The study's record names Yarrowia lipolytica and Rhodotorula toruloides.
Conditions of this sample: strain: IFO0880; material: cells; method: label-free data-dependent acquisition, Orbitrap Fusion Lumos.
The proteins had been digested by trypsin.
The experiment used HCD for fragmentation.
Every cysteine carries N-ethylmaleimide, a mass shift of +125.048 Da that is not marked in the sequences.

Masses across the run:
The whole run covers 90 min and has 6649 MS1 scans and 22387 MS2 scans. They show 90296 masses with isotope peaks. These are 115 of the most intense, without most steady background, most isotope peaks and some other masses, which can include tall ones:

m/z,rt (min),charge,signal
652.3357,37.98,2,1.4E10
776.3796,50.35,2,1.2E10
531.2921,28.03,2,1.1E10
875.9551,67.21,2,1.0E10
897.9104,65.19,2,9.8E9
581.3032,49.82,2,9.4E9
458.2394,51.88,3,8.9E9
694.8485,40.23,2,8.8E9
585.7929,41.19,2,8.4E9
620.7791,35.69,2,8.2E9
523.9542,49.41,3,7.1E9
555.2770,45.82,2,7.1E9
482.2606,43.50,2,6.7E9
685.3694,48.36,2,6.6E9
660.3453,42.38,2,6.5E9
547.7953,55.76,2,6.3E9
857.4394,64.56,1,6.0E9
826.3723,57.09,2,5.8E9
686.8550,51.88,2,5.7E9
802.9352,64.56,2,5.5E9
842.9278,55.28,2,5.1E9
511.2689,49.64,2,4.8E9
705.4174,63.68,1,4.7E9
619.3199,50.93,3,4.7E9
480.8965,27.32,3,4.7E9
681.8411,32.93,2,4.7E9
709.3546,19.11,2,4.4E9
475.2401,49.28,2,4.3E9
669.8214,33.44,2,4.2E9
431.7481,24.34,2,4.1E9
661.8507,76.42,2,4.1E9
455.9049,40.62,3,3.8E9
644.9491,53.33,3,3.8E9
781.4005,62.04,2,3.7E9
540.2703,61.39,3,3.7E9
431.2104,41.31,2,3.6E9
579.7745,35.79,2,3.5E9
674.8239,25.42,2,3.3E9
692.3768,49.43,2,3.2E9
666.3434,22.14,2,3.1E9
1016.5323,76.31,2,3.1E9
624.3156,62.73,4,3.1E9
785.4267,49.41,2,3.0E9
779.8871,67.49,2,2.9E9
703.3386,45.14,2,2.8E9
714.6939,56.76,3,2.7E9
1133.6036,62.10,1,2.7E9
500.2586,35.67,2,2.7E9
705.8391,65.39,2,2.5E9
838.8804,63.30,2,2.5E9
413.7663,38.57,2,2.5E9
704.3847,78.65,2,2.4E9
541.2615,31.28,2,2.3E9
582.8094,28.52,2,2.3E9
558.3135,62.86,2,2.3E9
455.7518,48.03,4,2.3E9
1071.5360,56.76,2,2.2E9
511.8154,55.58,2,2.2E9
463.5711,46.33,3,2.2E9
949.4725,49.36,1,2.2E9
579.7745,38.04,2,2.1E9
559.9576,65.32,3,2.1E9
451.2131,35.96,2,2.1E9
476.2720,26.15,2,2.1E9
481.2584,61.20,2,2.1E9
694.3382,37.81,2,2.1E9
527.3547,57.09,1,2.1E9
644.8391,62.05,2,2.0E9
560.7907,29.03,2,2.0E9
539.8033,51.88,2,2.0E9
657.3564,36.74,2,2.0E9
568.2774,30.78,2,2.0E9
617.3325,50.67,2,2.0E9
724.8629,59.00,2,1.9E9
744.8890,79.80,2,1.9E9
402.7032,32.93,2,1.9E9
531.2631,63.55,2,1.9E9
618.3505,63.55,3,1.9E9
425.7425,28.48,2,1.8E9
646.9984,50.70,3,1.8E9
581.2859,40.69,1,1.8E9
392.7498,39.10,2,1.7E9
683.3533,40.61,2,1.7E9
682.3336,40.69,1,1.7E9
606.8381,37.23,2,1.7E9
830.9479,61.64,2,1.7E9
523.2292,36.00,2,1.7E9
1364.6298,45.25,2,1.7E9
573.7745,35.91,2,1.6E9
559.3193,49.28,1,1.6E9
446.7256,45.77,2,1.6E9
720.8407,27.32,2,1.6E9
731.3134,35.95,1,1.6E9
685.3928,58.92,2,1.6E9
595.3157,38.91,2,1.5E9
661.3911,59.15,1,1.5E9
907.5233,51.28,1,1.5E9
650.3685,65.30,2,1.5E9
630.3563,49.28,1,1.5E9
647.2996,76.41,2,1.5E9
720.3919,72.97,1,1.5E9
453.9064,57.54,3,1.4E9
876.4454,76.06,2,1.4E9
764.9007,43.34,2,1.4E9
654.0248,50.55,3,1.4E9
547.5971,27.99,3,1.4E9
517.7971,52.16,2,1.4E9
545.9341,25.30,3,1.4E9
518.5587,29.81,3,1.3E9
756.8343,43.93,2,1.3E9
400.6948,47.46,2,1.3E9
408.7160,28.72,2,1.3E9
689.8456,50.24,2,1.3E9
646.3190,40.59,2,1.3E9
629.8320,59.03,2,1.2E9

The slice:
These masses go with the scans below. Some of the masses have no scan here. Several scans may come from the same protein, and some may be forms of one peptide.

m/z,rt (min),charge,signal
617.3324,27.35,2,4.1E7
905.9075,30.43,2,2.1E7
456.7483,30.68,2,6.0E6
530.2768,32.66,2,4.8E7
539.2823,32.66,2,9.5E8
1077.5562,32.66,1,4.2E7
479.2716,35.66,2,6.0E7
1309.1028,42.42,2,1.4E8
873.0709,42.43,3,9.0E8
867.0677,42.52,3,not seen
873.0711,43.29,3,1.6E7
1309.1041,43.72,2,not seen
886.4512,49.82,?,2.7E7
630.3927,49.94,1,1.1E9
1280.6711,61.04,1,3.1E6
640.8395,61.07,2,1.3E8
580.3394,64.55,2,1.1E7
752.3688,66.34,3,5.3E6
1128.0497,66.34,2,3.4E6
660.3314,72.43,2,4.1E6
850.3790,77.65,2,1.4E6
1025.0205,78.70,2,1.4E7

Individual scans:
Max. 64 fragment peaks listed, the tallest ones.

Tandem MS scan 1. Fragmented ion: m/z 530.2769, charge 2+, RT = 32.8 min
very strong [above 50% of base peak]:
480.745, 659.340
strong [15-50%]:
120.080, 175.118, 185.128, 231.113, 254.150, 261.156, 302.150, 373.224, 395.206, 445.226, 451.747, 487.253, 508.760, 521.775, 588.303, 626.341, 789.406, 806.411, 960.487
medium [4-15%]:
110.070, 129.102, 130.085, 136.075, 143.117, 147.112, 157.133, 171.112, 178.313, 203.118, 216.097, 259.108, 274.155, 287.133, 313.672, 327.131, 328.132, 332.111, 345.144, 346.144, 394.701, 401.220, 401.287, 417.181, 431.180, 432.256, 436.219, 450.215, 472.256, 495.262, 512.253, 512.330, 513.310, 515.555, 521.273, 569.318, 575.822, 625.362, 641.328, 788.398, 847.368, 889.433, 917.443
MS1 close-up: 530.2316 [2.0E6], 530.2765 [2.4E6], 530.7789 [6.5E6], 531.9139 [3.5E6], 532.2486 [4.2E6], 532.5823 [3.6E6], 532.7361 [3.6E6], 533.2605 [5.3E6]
Peptide call: VAT[Dehydrated]FATPEGGK (highly likely, 85%)
Source protein: Sulfide:quinone oxidoreductase, mitochondrial (AAT19DRAFT_13564, A0A2T0ABX1)
Fragment assignments:
147.11 → y1
261.16 → y3
487.25 → y5
588.30 → y6
659.34 → y7
806.41 → y8
889.43 → y9
445.23 → y9^2
960.49 → y10
480.75 → y10^2
171.11 → b2
254.15 → b3
401.22 → b4
472.26 → b5
129.10 → y1-H2O
130.09 → y1-NH3
641.33 → y7-H2O
788.40 → y8-H2O
394.70 → y8-H2O^2
436.22 → y9-H2O^2
143.12 → a2
373.22 → a4
521.27 → prec-H2O^2
203.12 → int. T[Dehydrated]F-CO
231.11 → int. T[Dehydrated]F
302.15 → int. AT[Dehydrated]F
120.08 → immonium F

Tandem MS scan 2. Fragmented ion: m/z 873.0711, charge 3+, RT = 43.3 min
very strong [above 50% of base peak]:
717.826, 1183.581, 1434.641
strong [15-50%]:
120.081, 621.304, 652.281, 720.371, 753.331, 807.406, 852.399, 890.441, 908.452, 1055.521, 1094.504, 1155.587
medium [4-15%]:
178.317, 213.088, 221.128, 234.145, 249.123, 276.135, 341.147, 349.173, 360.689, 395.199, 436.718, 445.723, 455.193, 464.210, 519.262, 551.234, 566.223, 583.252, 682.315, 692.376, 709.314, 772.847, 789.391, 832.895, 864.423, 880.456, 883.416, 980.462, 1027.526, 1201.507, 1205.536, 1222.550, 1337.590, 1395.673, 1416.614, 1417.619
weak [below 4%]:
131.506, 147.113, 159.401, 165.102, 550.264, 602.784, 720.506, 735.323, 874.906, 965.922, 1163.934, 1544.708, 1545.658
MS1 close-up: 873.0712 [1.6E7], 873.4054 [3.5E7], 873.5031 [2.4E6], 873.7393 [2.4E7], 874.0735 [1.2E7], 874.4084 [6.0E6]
Peptide call: RYETAVSTFQPDQNQVTTSDDSK (almost certain, 99%)
Source protein: Sulfide:quinone oxidoreductase, mitochondrial (AAT19DRAFT_13564, A0A2T0ABX1)
Fragment assignments:
147.11 → y1
234.15 → y2
349.17 → y3
551.23 → y5
652.28 → y6
753.33 → y7
852.40 → y8
980.46 → y9
1094.50 → y10
1222.55 → y11
1337.59 → y12
1434.64 → y13
717.83 → y13^2
550.26 → b4
621.30 → b5
720.37 → b6
360.69 → b6^2
807.41 → b7
908.45 → b8
1055.52 → b9
1183.58 → b10
1395.67 → b12
883.42 → b15^2
735.32 → y7-H2O
1205.54 → y11-NH3
602.78 → y11-H2O^2
1417.62 → y13-NH3
709.31 → y13-NH3^2
772.85 → y14-H2O^2
789.39 → b7-H2O
395.20 → b7-H2O^2
890.44 → b8-H2O
445.72 → b8-H2O^2
519.26 → b9-H2O^2
874.91 → b15-NH3^2
692.38 → a6
880.46 → a8
1027.53 → a9
1155.59 → a10
213.09 → int. PD
221.13 → int. TF-CO
249.12 → int. TF
276.14 → int. FQ
341.15 → int. QPD
455.19 → int. PDQN
583.25 → int. PDQNQ
682.32 → int. PDQNQV
120.08 → immonium F

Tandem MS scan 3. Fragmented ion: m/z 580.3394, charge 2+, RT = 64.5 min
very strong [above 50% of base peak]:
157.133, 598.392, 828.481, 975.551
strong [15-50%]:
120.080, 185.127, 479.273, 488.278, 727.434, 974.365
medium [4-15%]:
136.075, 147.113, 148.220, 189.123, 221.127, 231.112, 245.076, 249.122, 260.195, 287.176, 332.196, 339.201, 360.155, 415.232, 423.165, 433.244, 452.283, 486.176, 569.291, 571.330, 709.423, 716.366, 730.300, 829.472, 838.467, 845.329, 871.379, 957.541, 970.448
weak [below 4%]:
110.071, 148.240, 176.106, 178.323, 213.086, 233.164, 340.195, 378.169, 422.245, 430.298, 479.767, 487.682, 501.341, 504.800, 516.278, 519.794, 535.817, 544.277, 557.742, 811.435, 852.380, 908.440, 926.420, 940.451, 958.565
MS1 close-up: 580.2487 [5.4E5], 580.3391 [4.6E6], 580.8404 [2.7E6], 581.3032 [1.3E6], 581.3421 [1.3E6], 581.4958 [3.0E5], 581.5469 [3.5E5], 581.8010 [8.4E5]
Peptide call: AIFTQ[Deamidated]PAGIIK (almost certain, 99%)
Source protein: Sulfide:quinone oxidoreductase, mitochondrial (AAT19DRAFT_13564, A0A2T0ABX1)
Fragment assignments:
147.11 → y1
260.20 → y2
430.30 → y4
501.34 → y5
598.39 → y6
727.43 → y7
828.48 → y8
975.55 → y9
488.28 → y9^2
185.13 → b2
332.20 → b3
433.24 → b4
957.54 → y9-H2O
479.27 → y9-H2O^2
479.77 → y9-NH3^2
535.82 → y10-H2O^2
415.23 → b4-H2O
544.28 → b5-H2O
157.13 → a2
571.33 → prec-H2O^2
221.13 → int. FT-CO
231.11 → int. FT-H2O
249.12 → int. FT
339.20 → int. PAGI
452.28 → int. PAGII
120.08 → immonium F

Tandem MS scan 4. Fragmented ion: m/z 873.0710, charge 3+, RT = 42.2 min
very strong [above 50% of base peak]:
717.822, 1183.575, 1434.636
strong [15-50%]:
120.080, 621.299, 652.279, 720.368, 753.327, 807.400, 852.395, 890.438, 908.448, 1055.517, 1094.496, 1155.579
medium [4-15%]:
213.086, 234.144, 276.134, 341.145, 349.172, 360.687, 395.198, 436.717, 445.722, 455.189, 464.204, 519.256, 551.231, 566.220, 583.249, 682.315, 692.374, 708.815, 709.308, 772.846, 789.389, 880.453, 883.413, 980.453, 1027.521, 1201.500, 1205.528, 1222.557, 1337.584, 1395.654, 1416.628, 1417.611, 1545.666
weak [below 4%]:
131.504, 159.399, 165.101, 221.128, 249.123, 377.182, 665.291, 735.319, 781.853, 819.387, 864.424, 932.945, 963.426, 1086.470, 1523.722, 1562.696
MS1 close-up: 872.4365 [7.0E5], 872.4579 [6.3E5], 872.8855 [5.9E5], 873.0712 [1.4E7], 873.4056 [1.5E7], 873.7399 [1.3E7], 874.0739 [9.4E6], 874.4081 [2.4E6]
Same precursor as scan 2. Shared peaks include scan 2's y7, y8, y9, y10, y11, y12, y13 and y13^2.
Peptide call: RYETAVSTFQPDQNQVTTSDDSK (almost certain, 99%)
Source protein: Sulfide:quinone oxidoreductase, mitochondrial (AAT19DRAFT_13564, A0A2T0ABX1)
Fragment assignments:
234.14 → y2
349.17 → y3
464.20 → y4
551.23 → y5
652.28 → y6
753.33 → y7
852.40 → y8
980.45 → y9
1094.50 → y10
1222.56 → y11
1337.58 → y12
1434.64 → y13
717.82 → y13^2
1562.70 → y14
781.85 → y14^2
621.30 → b5
720.37 → b6
360.69 → b6^2
807.40 → b7
908.45 → b8
1055.52 → b9
1183.58 → b10
1395.65 → b12
1523.72 → b13
819.39 → b14^2
883.41 → b15^2
932.95 → b16^2
735.32 → y7-H2O
963.43 → y9-NH3
1205.53 → y11-NH3
1416.63 → y13-H2O
1417.61 → y13-NH3
708.82 → y13-H2O^2
709.31 → y13-NH3^2
1545.67 → y14-NH3
772.85 → y14-H2O^2
789.39 → b7-H2O
395.20 → b7-H2O^2
890.44 → b8-H2O
445.72 → b8-H2O^2
519.26 → b9-H2O^2
692.37 → a6
880.45 → a8
1027.52 → a9
1155.58 → a10
213.09 → int. PD
221.13 → int. TF-CO
249.12 → int. TF
276.13 → int. FQ
341.15 → int. QPD
377.18 → int. TFQ
455.19 → int. PDQN
583.25 → int. PDQNQ
682.32 → int. PDQNQV
120.08 → immonium F

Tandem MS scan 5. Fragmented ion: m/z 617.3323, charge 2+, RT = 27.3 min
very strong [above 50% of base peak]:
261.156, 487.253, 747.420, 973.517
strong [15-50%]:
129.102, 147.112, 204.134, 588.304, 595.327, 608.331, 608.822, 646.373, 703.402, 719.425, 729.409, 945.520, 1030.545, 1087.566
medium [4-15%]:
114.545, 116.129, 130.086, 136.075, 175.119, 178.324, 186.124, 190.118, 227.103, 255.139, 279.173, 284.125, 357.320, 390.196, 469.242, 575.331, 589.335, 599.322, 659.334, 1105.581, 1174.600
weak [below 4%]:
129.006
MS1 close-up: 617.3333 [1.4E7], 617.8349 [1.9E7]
Compared with scan 1, the neutral mass is about 174.11 Da heavier. Recurring here: scan 1's y1, y3, y5, y6 and y7. Shifted by that mass: that scan's b4 to 575.33 (b5 here), b5 to 646.37 (b6 here).
Peptide call: RVATFATPEGGK (almost certain, 99%)
Source protein: Sulfide:quinone oxidoreductase, mitochondrial (AAT19DRAFT_13564, A0A2T0ABX1)
Fragment assignments:
147.11 → y1
204.13 → y2
261.16 → y3
390.20 → y4
487.25 → y5
588.30 → y6
659.33 → y7
575.33 → b5
646.37 → b6
747.42 → b7
973.52 → b9
1030.55 → b10
1087.57 → b11
129.10 → y1-H2O
130.09 → y1-NH3
186.12 → y2-H2O
469.24 → y5-H2O
729.41 → b7-H2O
719.43 → a7
945.52 → a9
608.33 → prec-H2O^2
608.82 → prec-NH3^2
227.10 → int. PE
284.13 → int. PEG

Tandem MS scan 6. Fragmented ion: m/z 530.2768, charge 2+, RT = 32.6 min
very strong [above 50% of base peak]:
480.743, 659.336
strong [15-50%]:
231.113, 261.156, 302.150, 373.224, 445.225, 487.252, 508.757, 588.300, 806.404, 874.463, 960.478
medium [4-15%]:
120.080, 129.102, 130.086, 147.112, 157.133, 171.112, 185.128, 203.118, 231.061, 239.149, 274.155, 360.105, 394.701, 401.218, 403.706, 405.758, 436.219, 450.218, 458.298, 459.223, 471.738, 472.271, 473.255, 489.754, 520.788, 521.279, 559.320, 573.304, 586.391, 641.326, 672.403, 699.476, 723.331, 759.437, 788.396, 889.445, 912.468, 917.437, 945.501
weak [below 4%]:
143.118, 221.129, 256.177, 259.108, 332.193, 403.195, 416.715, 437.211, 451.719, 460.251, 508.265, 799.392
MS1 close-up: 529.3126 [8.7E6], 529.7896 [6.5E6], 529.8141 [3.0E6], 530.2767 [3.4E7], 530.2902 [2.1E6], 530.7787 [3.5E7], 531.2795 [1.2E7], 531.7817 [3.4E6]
The same precursor as scan 1 and at about the same time. Shared peaks include scan 1's y5, y6, y7, y8, y9, y9^2, y10 and y10^2.
Peptide call: VAT[Dehydrated]FATPEGGK (highly likely, 90%)
Source protein: Sulfide:quinone oxidoreductase, mitochondrial (AAT19DRAFT_13564, A0A2T0ABX1)
Fragment assignments:
147.11 → y1
261.16 → y3
487.25 → y5
588.30 → y6
659.34 → y7
806.40 → y8
403.71 → y8^2
889.45 → y9
445.23 → y9^2
960.48 → y10
480.74 → y10^2
171.11 → b2
401.22 → b4
573.30 → b6
799.39 → b8
129.10 → y1-H2O
130.09 → y1-NH3
641.33 → y7-H2O
788.40 → y8-H2O
394.70 → y8-H2O^2
436.22 → y9-H2O^2
471.74 → y10-H2O^2
143.12 → a2
373.22 → a4
203.12 → int. T[Dehydrated]F-CO
231.11 → int. T[Dehydrated]F
302.15 → int. AT[Dehydrated]F
403.20 → int. T[Dehydrated]FAT
120.08 → immonium F

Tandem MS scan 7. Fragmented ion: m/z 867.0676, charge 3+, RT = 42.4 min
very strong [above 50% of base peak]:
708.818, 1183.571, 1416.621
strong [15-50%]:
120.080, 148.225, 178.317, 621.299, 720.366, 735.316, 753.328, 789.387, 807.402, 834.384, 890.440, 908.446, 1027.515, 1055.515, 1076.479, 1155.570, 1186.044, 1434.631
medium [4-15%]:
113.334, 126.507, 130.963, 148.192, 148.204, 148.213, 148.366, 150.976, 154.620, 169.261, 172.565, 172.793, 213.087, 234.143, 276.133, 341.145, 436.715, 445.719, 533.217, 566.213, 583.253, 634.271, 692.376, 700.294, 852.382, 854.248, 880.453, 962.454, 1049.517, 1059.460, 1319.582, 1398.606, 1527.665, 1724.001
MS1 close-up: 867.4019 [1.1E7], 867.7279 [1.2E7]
Peptide call: unidentified

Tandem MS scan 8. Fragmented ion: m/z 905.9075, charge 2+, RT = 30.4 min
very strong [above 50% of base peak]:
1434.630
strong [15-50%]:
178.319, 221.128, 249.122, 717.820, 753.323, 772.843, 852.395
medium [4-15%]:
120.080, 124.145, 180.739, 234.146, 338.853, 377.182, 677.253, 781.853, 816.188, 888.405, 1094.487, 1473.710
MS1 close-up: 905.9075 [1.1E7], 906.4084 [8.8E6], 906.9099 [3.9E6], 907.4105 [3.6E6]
Compared with scan 4, the neutral mass is about 806.39 Da lighter. The peaks in common include that scan's y2, y7, y8, y10, y13, y13^2 and y14^2. Shifted by that mass: scan 4's b9 to 249.12 (b2 here), b10 to 377.18 (b3 here).
Peptide call: TFQPDQNQVTTSDDSK (highly likely, 90%)
Source protein: Sulfide:quinone oxidoreductase, mitochondrial (AAT19DRAFT_13564, A0A2T0ABX1)
Fragment assignments:
234.15 → y2
753.32 → y7
852.40 → y8
1094.49 → y10
1434.63 → y13
717.82 → y13^2
781.85 → y14^2
249.12 → b2
377.18 → b3
772.84 → y14-H2O^2
221.13 → a2
120.08 → immonium F

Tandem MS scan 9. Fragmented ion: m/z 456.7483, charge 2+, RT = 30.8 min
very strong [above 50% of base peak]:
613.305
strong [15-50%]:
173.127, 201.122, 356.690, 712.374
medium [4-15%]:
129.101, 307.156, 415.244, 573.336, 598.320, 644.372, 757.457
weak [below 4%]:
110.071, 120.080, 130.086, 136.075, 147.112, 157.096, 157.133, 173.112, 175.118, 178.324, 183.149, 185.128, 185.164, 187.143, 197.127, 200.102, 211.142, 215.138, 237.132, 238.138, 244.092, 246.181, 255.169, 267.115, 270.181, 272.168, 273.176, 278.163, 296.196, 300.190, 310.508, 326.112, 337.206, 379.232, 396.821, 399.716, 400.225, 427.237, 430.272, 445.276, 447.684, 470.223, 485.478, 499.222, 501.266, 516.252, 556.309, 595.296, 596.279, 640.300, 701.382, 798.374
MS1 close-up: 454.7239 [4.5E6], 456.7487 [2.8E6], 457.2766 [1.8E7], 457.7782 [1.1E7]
Peptide call: no reliable match

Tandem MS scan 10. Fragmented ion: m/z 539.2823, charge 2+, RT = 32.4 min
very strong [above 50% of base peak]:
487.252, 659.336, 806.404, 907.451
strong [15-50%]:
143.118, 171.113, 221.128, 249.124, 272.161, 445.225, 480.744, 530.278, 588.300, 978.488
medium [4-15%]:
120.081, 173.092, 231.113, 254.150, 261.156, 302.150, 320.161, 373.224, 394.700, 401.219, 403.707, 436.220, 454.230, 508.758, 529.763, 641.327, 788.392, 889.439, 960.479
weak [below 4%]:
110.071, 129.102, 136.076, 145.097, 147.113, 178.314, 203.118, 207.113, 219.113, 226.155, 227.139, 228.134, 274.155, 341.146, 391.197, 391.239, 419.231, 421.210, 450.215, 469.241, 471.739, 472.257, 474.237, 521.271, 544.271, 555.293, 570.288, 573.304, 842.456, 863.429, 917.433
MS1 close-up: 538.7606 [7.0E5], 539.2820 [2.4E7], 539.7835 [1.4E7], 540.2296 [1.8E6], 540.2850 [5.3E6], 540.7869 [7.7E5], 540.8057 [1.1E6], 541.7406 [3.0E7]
Compared with scan 1, the neutral mass is about 18.01 Da heavier. Recurring here: that scan's b2, y1, y3, y5, y6, y7 and y8. Shifted by that mass, divided by the ion's charge: that scan's b3 to 272.16, b4 to 419.23, y9 to 907.45, y9^2 to 454.23, y10 to 978.49.
Peptide call: VATFATPEGGK (almost certain, 99%)
Source protein: Sulfide:quinone oxidoreductase, mitochondrial (AAT19DRAFT_13564, A0A2T0ABX1)
Fragment assignments:
147.11 → y1
261.16 → y3
487.25 → y5
588.30 → y6
659.34 → y7
806.40 → y8
403.71 → y8^2
907.45 → y9
454.23 → y9^2
978.49 → y10
171.11 → b2
272.16 → b3
419.23 → b4
129.10 → y1-H2O
469.24 → y5-H2O
570.29 → y6-H2O
641.33 → y7-H2O
788.39 → y8-H2O
394.70 → y8-H2O^2
889.44 → y9-H2O
445.23 → y9-H2O^2
960.48 → y10-H2O
480.74 → y10-H2O^2
254.15 → b3-H2O
401.22 → b4-H2O
472.26 → b5-H2O
573.30 → b6-H2O
143.12 → a2
530.28 → prec-H2O^2
145.10 → int. AT-CO
173.09 → int. AT
219.11 → int. FA
221.13 → int. TF-CO
231.11 → int. TF-H2O
249.12 → int. TF
302.15 → int. ATF-H2O
320.16 → int. ATF
341.15 → int. PEGG
391.20 → int. ATFA
421.21 → int. TFAT
120.08 → immonium F

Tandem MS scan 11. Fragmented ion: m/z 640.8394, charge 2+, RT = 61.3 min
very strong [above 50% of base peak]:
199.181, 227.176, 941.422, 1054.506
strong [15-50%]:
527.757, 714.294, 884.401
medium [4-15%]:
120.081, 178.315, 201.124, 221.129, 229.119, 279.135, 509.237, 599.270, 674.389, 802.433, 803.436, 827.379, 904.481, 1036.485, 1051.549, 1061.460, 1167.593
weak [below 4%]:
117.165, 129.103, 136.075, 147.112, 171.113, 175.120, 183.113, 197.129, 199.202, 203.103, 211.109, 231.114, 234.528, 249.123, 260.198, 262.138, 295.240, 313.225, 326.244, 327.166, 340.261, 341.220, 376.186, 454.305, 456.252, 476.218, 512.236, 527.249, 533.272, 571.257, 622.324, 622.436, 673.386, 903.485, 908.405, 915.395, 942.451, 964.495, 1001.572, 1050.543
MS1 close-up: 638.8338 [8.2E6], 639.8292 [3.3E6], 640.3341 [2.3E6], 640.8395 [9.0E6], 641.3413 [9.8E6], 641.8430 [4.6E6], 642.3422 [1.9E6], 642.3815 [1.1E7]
Peptide call: LLLGGIDSSYDK (almost certain, 99%)
Source protein: RHTO0S17e03554g1_1 (RHTO0S_17e03554g, A0A061BMY3)
Fragment assignments:
147.11 → y1
262.14 → y2
512.24 → y4
599.27 → y5
714.29 → y6
827.38 → y7
884.40 → y8
941.42 → y9
1054.51 → y10
527.76 → y10^2
1167.59 → y11
227.18 → b2
340.26 → b3
454.31 → b5
129.10 → y1-H2O
199.18 → a2
171.11 → int. LG
201.12 → int. ID-CO
229.12 → int. ID
341.22 → int. LLGG
136.08 → immonium Y

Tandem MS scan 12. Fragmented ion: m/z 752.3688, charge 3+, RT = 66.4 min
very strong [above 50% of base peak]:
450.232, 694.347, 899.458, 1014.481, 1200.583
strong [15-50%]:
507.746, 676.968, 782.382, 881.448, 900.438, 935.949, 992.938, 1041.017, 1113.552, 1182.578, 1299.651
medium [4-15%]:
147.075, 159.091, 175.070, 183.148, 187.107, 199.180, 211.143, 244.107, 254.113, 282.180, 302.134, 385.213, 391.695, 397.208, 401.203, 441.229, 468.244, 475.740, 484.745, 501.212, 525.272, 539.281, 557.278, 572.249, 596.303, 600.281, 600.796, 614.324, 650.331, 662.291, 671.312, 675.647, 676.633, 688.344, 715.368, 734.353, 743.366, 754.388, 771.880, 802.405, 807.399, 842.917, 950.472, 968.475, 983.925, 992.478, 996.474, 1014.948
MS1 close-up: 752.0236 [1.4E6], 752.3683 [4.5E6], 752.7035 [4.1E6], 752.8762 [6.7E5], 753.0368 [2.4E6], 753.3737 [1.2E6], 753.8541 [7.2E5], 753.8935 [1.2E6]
Peptide call: SSPLADAAGWVSVDPSTTQHTK (almost certain, 99%)
Source protein: Sulfide:quinone oxidoreductase, mitochondrial (AAT19DRAFT_13564, A0A2T0ABX1)
Fragment assignments:
614.32 → y5
715.37 → y6
802.41 → y7
899.46 → y8
450.23 → y8^2
1014.48 → y9
507.75 → y9^2
1113.55 → y10
557.28 → y10^2
1200.58 → y11
600.80 → y11^2
1299.65 → y12
650.33 → y12^2
743.37 → y13^2
771.88 → y14^2
807.40 → y15^2
842.92 → y16^2
900.44 → y17^2
935.95 → y18^2
1041.02 → y20^2
694.35 → y20^3
175.07 → b2
881.45 → y8-H2O
441.23 → y8-H2O^2
996.47 → y9-H2O
1182.58 → y11-H2O
254.11 → b3-H2O
147.08 → a2
183.15 → int. PL-CO
187.11 → int. VS
211.14 → int. PL
244.11 → int. GW
282.18 → int. PLA
302.13 → int. SVD
397.21 → int. PLAD
401.20 → int. VSVD
468.24 → int. PLADA
539.28 → int. PLADAA
159.09 → immonium W

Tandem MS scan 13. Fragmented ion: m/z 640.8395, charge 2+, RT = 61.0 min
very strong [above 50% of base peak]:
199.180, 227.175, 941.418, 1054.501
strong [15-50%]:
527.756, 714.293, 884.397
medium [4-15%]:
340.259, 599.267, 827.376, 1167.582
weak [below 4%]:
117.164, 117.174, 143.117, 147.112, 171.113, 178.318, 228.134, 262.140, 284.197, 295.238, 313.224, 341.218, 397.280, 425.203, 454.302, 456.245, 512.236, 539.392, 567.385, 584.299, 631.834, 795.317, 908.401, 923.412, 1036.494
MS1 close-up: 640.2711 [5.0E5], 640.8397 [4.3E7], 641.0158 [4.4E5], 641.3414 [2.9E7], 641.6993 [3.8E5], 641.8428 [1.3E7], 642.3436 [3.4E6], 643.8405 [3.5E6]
The same precursor as scan 11 and at about the same time. The peaks in common include that scan's y5, y6, y7, y8, y9, y10, y10^2 and y11.
Peptide call: LLLGGIDSSYDK (almost certain, 99%)
Source protein: RHTO0S17e03554g1_1 (RHTO0S_17e03554g, A0A061BMY3)
Fragment assignments:
147.11 → y1
262.14 → y2
425.20 → y3
512.24 → y4
599.27 → y5
714.29 → y6
827.38 → y7
884.40 → y8
941.42 → y9
1054.50 → y10
527.76 → y10^2
1167.58 → y11
584.30 → y11^2
227.18 → b2
340.26 → b3
397.28 → b4
454.30 → b5
567.39 → b6
923.41 → y9-H2O
1036.49 → y10-H2O
199.18 → a2
539.39 → a6
631.83 → prec-H2O^2
143.12 → int. LG-CO
171.11 → int. LG
228.13 → int. LGG
284.20 → int. LLG
341.22 → int. LLGG

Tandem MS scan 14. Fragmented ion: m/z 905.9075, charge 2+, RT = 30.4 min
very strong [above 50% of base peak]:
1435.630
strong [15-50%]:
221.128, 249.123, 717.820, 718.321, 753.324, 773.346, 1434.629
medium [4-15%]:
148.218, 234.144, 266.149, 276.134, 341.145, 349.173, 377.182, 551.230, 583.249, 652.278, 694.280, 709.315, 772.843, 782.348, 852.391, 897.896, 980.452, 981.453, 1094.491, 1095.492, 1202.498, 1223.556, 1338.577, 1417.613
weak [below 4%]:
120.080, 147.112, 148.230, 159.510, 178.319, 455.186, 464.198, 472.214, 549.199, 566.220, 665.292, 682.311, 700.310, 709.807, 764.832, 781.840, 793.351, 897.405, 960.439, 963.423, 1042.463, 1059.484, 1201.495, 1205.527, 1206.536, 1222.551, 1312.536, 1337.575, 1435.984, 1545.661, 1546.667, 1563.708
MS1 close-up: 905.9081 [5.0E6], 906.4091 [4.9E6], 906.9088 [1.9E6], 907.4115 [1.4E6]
The same precursor as scan 8 and at about the same time. Shared peaks include that scan's b2, b3, y2, y7, y8, y10, y13 and y13^2.
Peptide call: TFQPDQNQVTTSDDSK (almost certain, 99%)
Source protein: Sulfide:quinone oxidoreductase, mitochondrial (AAT19DRAFT_13564, A0A2T0ABX1)
Fragment assignments:
147.11 → y1
234.14 → y2
349.17 → y3
464.20 → y4
551.23 → y5
652.28 → y6
753.32 → y7
852.39 → y8
980.45 → y9
1094.49 → y10
1222.55 → y11
1337.58 → y12
1434.63 → y13
717.82 → y13^2
249.12 → b2
377.18 → b3
963.42 → y9-NH3
1205.53 → y11-NH3
1417.61 → y13-NH3
1545.66 → y14-NH3
772.84 → y14-H2O^2
221.13 → a2
276.13 → int. FQ
341.15 → int. QPD
455.19 → int. PDQN
583.25 → int. PDQNQ
682.31 → int. PDQNQV
120.08 → immonium F
981.45 → y9 isotope
1206.54 → y11-NH3 isotope
1546.67 → y14-NH3 isotope

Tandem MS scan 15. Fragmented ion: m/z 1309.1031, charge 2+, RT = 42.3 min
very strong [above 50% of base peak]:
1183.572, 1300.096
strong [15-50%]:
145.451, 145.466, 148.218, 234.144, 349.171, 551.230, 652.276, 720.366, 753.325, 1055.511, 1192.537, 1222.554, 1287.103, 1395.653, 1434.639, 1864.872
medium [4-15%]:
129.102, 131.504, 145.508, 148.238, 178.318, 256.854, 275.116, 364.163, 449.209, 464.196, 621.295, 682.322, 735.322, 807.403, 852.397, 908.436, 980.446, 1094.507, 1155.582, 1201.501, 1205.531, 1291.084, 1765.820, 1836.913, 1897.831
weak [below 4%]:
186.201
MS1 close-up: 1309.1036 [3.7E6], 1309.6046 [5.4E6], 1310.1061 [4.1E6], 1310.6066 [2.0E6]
The same neutral mass as scan 2, at another charge. Recurring here: scan 2's y5, y6, y7, y8, y9, y10, y11 and y13.
Peptide call: RYETAVSTFQPDQNQVTTSDDSK (almost certain, 99%)
Source protein: Sulfide:quinone oxidoreductase, mitochondrial (AAT19DRAFT_13564, A0A2T0ABX1)
Fragment assignments:
234.14 → y2
349.17 → y3
464.20 → y4
551.23 → y5
652.28 → y6
753.33 → y7
852.40 → y8
980.45 → y9
1094.51 → y10
1222.55 → y11
1434.64 → y13
1897.83 → y17
449.21 → b3
621.30 → b5
720.37 → b6
807.40 → b7
908.44 → b8
1055.51 → b9
1183.57 → b10
1395.65 → b12
1765.82 → b15
1864.87 → b16
1192.54 → b21^2
129.10 → y1-H2O
735.32 → y7-H2O
1205.53 → y11-NH3
1155.58 → a10
1300.10 → prec-H2O^2

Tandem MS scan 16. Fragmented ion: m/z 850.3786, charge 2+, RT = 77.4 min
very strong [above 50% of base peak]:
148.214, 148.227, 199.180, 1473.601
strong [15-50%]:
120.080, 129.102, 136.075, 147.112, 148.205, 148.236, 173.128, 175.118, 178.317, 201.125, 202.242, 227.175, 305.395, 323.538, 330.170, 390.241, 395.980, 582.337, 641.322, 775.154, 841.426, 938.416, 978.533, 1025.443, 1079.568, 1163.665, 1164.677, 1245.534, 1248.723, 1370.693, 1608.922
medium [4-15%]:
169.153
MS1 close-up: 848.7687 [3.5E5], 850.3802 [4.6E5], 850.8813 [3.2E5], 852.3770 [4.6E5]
Peptide call: unknown

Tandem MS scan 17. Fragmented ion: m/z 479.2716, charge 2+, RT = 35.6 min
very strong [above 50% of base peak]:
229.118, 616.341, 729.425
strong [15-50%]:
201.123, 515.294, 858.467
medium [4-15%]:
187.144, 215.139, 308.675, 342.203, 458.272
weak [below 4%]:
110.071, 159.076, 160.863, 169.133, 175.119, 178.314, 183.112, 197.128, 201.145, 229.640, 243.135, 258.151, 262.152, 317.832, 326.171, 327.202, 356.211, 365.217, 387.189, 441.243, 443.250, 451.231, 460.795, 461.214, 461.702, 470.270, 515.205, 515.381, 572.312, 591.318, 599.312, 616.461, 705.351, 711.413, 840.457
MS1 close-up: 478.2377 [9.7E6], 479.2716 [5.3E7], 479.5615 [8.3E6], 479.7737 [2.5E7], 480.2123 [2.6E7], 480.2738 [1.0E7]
Peptide call: VEITGPVSR (almost certain, 99%)
Source protein: Malate synthase (RHTO0S_01e05138g, A0A061AK45)
Fragment assignments:
175.12 → y1
262.15 → y2
458.27 → y4
229.64 → y4^2
515.29 → y5
258.15 → y5^2
616.34 → y6
308.68 → y6^2
729.43 → y7
365.22 → y7^2
858.47 → y8
229.12 → b2
342.20 → b3
443.25 → b4
441.24 → y4-NH3
599.31 → y6-NH3
711.41 → y7-H2O
356.21 → y7-H2O^2
840.46 → y8-H2O
201.12 → a2
470.27 → prec-H2O^2
159.08 → int. TG
169.13 → int. PV-CO
187.14 → int. IT-CO
197.13 → int. PV
215.14 → int. IT
243.14 → int. EI

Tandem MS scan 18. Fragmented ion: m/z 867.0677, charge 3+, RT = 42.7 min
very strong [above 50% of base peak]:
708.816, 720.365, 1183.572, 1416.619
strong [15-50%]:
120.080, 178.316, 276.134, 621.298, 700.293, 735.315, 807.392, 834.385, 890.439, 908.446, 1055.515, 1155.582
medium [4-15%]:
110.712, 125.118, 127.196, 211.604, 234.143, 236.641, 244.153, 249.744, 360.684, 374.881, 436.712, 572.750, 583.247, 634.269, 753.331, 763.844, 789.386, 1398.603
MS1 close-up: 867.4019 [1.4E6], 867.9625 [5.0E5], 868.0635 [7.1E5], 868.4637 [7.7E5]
Peptide call: RYETAVSTFQPDQNQVTT[Dehydrated]SDDSK (less likely, 10%); RYETAVSTFQPDQNQVTTSD[Dehydrated]DSK (less likely, 10%); RYETAVSTFQPDQNQVTTSDD[Dehydrated]SK (less likely, 10%); RYETAVSTFQPDQNQVTTS[Dehydrated]DDSK (less likely, 5%)
Same sequence; the site is what is uncertain.
Source protein: Sulfide:quinone oxidoreductase, mitochondrial (AAT19DRAFT_13564, A0A2T0ABX1), if the peptide is right
Fragment assignments, taking the likeliest candidate:
234.14 → y2
634.27 → y6
735.32 → y7
834.39 → y8
1416.62 → y13
708.82 → y13^2
621.30 → b5
720.37 → b6
360.68 → b6^2
807.39 → b7
908.45 → b8
1055.52 → b9
1183.57 → b10
1398.60 → y13-H2O
700.29 → y13-NH3^2
763.84 → y14-H2O^2
789.39 → b7-H2O
890.44 → b8-H2O
1155.58 → a10
276.13 → int. FQ
583.25 → int. PDQNQ
120.08 → immonium F

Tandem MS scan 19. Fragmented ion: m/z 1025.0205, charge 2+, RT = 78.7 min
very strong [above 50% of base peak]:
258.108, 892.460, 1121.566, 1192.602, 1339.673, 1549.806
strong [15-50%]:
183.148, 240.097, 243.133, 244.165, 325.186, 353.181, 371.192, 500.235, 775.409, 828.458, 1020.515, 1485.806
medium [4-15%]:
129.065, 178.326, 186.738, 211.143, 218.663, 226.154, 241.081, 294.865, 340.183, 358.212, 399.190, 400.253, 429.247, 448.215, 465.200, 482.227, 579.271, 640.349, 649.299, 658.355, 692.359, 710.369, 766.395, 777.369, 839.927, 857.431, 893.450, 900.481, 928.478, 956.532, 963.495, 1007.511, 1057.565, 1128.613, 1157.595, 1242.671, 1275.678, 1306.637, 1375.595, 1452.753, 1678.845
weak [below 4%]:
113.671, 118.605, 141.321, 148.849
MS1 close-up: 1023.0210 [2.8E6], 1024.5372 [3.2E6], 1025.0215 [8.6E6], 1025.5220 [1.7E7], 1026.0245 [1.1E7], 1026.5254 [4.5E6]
Peptide call: EQIEPIFATGAPTM[Oxidation]FGVPK (almost certain, 99%)
Source protein: Sulfide:quinone oxidoreductase, mitochondrial (AAT19DRAFT_13564, A0A2T0ABX1)
Fragment assignments:
244.17 → y2
400.25 → y4
892.46 → y8
963.50 → y9
1020.52 → y10
1121.57 → y11
1192.60 → y12
1339.67 → y13
1452.75 → y14
1549.81 → y15
775.41 → y15^2
1678.85 → y16
839.93 → y16^2
258.11 → b2
371.19 → b3
500.24 → b4
710.37 → b6
857.43 → b7
928.48 → b8
1157.60 → b11
226.15 → y2-H2O
828.46 → y8-CH4SO
1057.57 → y11-CH4SO
1275.68 → y13-CH4SO
1485.81 → y15-CH4SO
766.40 → y15-H2O^2
240.10 → b2-H2O
241.08 → b2-NH3
353.18 → b3-H2O
482.23 → b4-H2O
579.27 → b5-H2O
692.36 → b6-H2O
900.48 → a8
129.07 → int. GA
183.15 → int. PI-CO
211.14 → int. PI
243.13 → int. IE
358.21 → int. PIF
429.25 → int. PIFA
649.30 → int. PTM[Oxidation]FGV

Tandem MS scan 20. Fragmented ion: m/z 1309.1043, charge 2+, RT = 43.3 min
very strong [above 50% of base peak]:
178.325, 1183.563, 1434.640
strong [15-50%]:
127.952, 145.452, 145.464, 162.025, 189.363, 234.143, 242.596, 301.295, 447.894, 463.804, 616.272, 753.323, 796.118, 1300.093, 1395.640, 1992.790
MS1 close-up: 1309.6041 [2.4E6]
The same precursor as scan 15. Recurring here: scan 15's b10, b12, y2, y7 and y13.
Peptide call: RYETAVSTFQPDQNQVTTSDDSK (about even, 60%)
Source protein: Sulfide:quinone oxidoreductase, mitochondrial (AAT19DRAFT_13564, A0A2T0ABX1), if the peptide is right
Fragment assignments:
234.14 → y2
753.32 → y7
1434.64 → y13
1183.56 → b10
1395.64 → b12
1300.09 → prec-H2O^2

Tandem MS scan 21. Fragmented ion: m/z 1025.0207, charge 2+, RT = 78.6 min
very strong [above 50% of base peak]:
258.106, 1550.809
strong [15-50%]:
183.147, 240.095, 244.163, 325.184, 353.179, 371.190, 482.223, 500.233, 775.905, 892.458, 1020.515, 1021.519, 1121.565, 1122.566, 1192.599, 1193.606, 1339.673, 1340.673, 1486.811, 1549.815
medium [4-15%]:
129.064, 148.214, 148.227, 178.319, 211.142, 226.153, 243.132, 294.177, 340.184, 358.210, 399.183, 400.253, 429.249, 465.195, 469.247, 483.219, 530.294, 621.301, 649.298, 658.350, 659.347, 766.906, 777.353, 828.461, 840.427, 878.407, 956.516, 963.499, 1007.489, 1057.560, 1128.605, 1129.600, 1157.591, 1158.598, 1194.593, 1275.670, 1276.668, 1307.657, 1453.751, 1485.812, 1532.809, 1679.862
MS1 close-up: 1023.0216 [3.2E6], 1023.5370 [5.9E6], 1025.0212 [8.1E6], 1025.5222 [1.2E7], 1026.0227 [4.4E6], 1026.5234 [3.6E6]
Same precursor as scan 19 and at about the same time. Recurring here: that scan's y4, y8, y9, y10, y11, y12, y13 and y15.
Peptide call: EQIEPIFATGAPTM[Oxidation]FGVPK (almost certain, 99%)
Source protein: Sulfide:quinone oxidoreductase, mitochondrial (AAT19DRAFT_13564, A0A2T0ABX1)
Fragment assignments:
244.16 → y2
400.25 → y4
892.46 → y8
963.50 → y9
1020.52 → y10
1121.57 → y11
1192.60 → y12
1339.67 → y13
1549.82 → y15
258.11 → b2
371.19 → b3
500.23 → b4
1157.59 → b11
226.15 → y2-H2O
530.29 → y5-NH3
828.46 → y8-CH4SO
956.52 → y10-CH4SO
1057.56 → y11-CH4SO
1128.61 → y12-CH4SO
1275.67 → y13-CH4SO
1485.81 → y15-CH4SO
766.91 → y15-NH3^2
240.10 → b2-H2O
353.18 → b3-H2O
482.22 → b4-H2O
840.43 → b7-NH3
129.06 → int. GA
183.15 → int. PI-CO
211.14 → int. PI
243.13 → int. IE
340.18 → int. IEP
358.21 → int. PIF
429.25 → int. PIFA
649.30 → int. PTM[Oxidation]FGV
1122.57 → y11 isotope
1129.60 → y12-CH4SO isotope
1158.60 → b11 isotope
1193.61 → y12 isotope

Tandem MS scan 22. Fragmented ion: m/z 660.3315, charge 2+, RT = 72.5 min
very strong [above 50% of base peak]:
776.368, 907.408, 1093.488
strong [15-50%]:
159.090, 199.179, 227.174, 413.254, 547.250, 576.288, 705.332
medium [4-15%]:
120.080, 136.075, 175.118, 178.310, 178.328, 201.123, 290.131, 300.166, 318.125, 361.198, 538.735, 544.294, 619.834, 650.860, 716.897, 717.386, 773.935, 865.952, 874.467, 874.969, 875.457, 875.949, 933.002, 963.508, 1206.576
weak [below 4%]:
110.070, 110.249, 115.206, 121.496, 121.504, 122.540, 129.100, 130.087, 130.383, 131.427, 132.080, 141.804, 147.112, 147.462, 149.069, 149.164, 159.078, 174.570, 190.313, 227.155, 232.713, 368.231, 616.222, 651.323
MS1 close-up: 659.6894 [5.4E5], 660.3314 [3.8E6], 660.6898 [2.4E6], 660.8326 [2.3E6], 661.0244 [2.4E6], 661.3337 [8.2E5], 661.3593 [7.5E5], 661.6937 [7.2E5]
Peptide call: ILWMAESQWR (almost certain, 99%)
Source protein: Sulfide:quinone oxidoreductase, mitochondrial (AAT19DRAFT_13564, A0A2T0ABX1)
Fragment assignments:
175.12 → y1
361.20 → y2
576.29 → y4
705.33 → y5
776.37 → y6
907.41 → y7
1093.49 → y8
547.25 → y8^2
1206.58 → y9
227.17 → b2
413.25 → b3
544.29 → b4
538.74 → y8-NH3^2
199.18 → a2
651.32 → prec-H2O^2
290.13 → int. WM-CO
318.13 → int. WM
159.09 → immonium W

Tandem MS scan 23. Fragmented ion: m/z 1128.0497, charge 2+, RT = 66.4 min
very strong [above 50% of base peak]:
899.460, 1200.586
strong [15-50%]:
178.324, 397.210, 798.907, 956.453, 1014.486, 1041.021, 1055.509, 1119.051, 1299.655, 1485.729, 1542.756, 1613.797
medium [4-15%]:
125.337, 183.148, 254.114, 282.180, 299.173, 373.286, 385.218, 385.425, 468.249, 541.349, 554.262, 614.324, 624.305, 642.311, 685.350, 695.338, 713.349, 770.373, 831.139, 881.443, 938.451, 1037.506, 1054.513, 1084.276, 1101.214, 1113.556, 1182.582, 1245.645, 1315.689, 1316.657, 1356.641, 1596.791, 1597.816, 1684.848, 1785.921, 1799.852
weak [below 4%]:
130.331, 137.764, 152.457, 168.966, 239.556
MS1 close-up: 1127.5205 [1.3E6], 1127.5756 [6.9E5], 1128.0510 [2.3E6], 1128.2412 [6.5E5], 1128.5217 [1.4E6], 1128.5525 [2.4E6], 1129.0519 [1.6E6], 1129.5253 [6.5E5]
Same neutral mass as scan 12, in a different charge state and at about the same time. Shared peaks include that scan's y5, y8, y9, y10, y11, y12 and y20^2.
Peptide call: SSPLADAAGWVSVDPSTTQHTK (almost certain, 99%)
Source protein: Sulfide:quinone oxidoreductase, mitochondrial (AAT19DRAFT_13564, A0A2T0ABX1)
Fragment assignments:
385.22 → y3
614.32 → y5
899.46 → y8
1014.49 → y9
1113.56 → y10
1200.59 → y11
1299.66 → y12
1485.73 → y13
1542.76 → y14
1613.80 → y15
1684.85 → y16
1799.85 → y17
1041.02 → y20^2
642.31 → b7
713.35 → b8
770.37 → b9
956.45 → b10
1055.51 → b11
1356.64 → b14
881.44 → y8-H2O
1182.58 → y11-H2O
254.11 → b3-H2O
624.31 → b7-H2O
695.34 → b8-H2O
938.45 → b10-H2O
1037.51 → b11-H2O
685.35 → a8
1119.05 → prec-H2O^2
282.18 → int. PLA
397.21 → int. PLAD
468.25 → int. PLADA

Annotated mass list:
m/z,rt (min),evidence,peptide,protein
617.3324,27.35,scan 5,RVATFATPEGGK,"Sulfide:quinone oxidoreductase, mitochondrial (A0A2T0ABX1)"
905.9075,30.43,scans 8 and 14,TFQPDQNQVTTSDDSK,"Sulfide:quinone oxidoreductase, mitochondrial (A0A2T0ABX1)"
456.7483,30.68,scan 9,unassigned,-
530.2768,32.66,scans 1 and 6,VAT[Dehydrated]FATPEGGK,"Sulfide:quinone oxidoreductase, mitochondrial (A0A2T0ABX1)"
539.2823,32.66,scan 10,VATFATPEGGK,"Sulfide:quinone oxidoreductase, mitochondrial (A0A2T0ABX1)"
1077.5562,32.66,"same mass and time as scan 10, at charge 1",VATFATPEGGK,"Sulfide:quinone oxidoreductase, mitochondrial (A0A2T0ABX1)"
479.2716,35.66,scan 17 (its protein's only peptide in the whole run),VEITGPVSR,Malate synthase (A0A061AK45) (rests on one peptide)
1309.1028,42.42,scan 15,RYETAVSTFQPDQNQVTTSDDSK,"Sulfide:quinone oxidoreductase, mitochondrial (A0A2T0ABX1)"
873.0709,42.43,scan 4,RYETAVSTFQPDQNQVTTSDDSK,"Sulfide:quinone oxidoreductase, mitochondrial (A0A2T0ABX1)"
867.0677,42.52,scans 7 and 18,RYETAVSTFQPDQNQVTT[Dehydrated]SDDSK (only a guess),"Sulfide:quinone oxidoreductase, mitochondrial (A0A2T0ABX1), if the peptide is right"
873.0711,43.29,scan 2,RYETAVSTFQPDQNQVTTSDDSK,"Sulfide:quinone oxidoreductase, mitochondrial (A0A2T0ABX1)"
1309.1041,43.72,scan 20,RYETAVSTFQPDQNQVTTSDDSK (uncertain),"Sulfide:quinone oxidoreductase, mitochondrial (A0A2T0ABX1), if the peptide is right"
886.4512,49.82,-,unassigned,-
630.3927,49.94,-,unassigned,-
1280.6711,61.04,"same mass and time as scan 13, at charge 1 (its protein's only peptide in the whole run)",LLLGGIDSSYDK,RHTO0S17e03554g1_1 (A0A061BMY3) (rests on one peptide)
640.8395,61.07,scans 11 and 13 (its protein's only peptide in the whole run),LLLGGIDSSYDK,RHTO0S17e03554g1_1 (A0A061BMY3) (rests on one peptide)
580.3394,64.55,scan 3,AIFTQ[Deamidated]PAGIIK,"Sulfide:quinone oxidoreductase, mitochondrial (A0A2T0ABX1)"
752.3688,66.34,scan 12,SSPLADAAGWVSVDPSTTQHTK,"Sulfide:quinone oxidoreductase, mitochondrial (A0A2T0ABX1)"
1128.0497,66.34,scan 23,SSPLADAAGWVSVDPSTTQHTK,"Sulfide:quinone oxidoreductase, mitochondrial (A0A2T0ABX1)"
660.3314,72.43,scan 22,ILWMAESQWR,"Sulfide:quinone oxidoreductase, mitochondrial (A0A2T0ABX1)"
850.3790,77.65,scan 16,unassigned,-
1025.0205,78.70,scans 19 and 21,EQIEPIFATGAPTM[Oxidation]FGVPK,"Sulfide:quinone oxidoreductase, mitochondrial (A0A2T0ABX1)"

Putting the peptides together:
- Scans 1, 2, 3, 4, 5, 6, 8, 10, 12, 14, 15, 19, 21, 22 and 23: 8 peptides of Sulfide:quinone oxidoreductase, mitochondrial (AAT19DRAFT_13564, A0A2T0ABX1). These scans cover residues 106-128, 185-195, 203-212, 218-236, 266-277 and 299-320 of its 450 residues. Scans 18 and 20 may belong here too.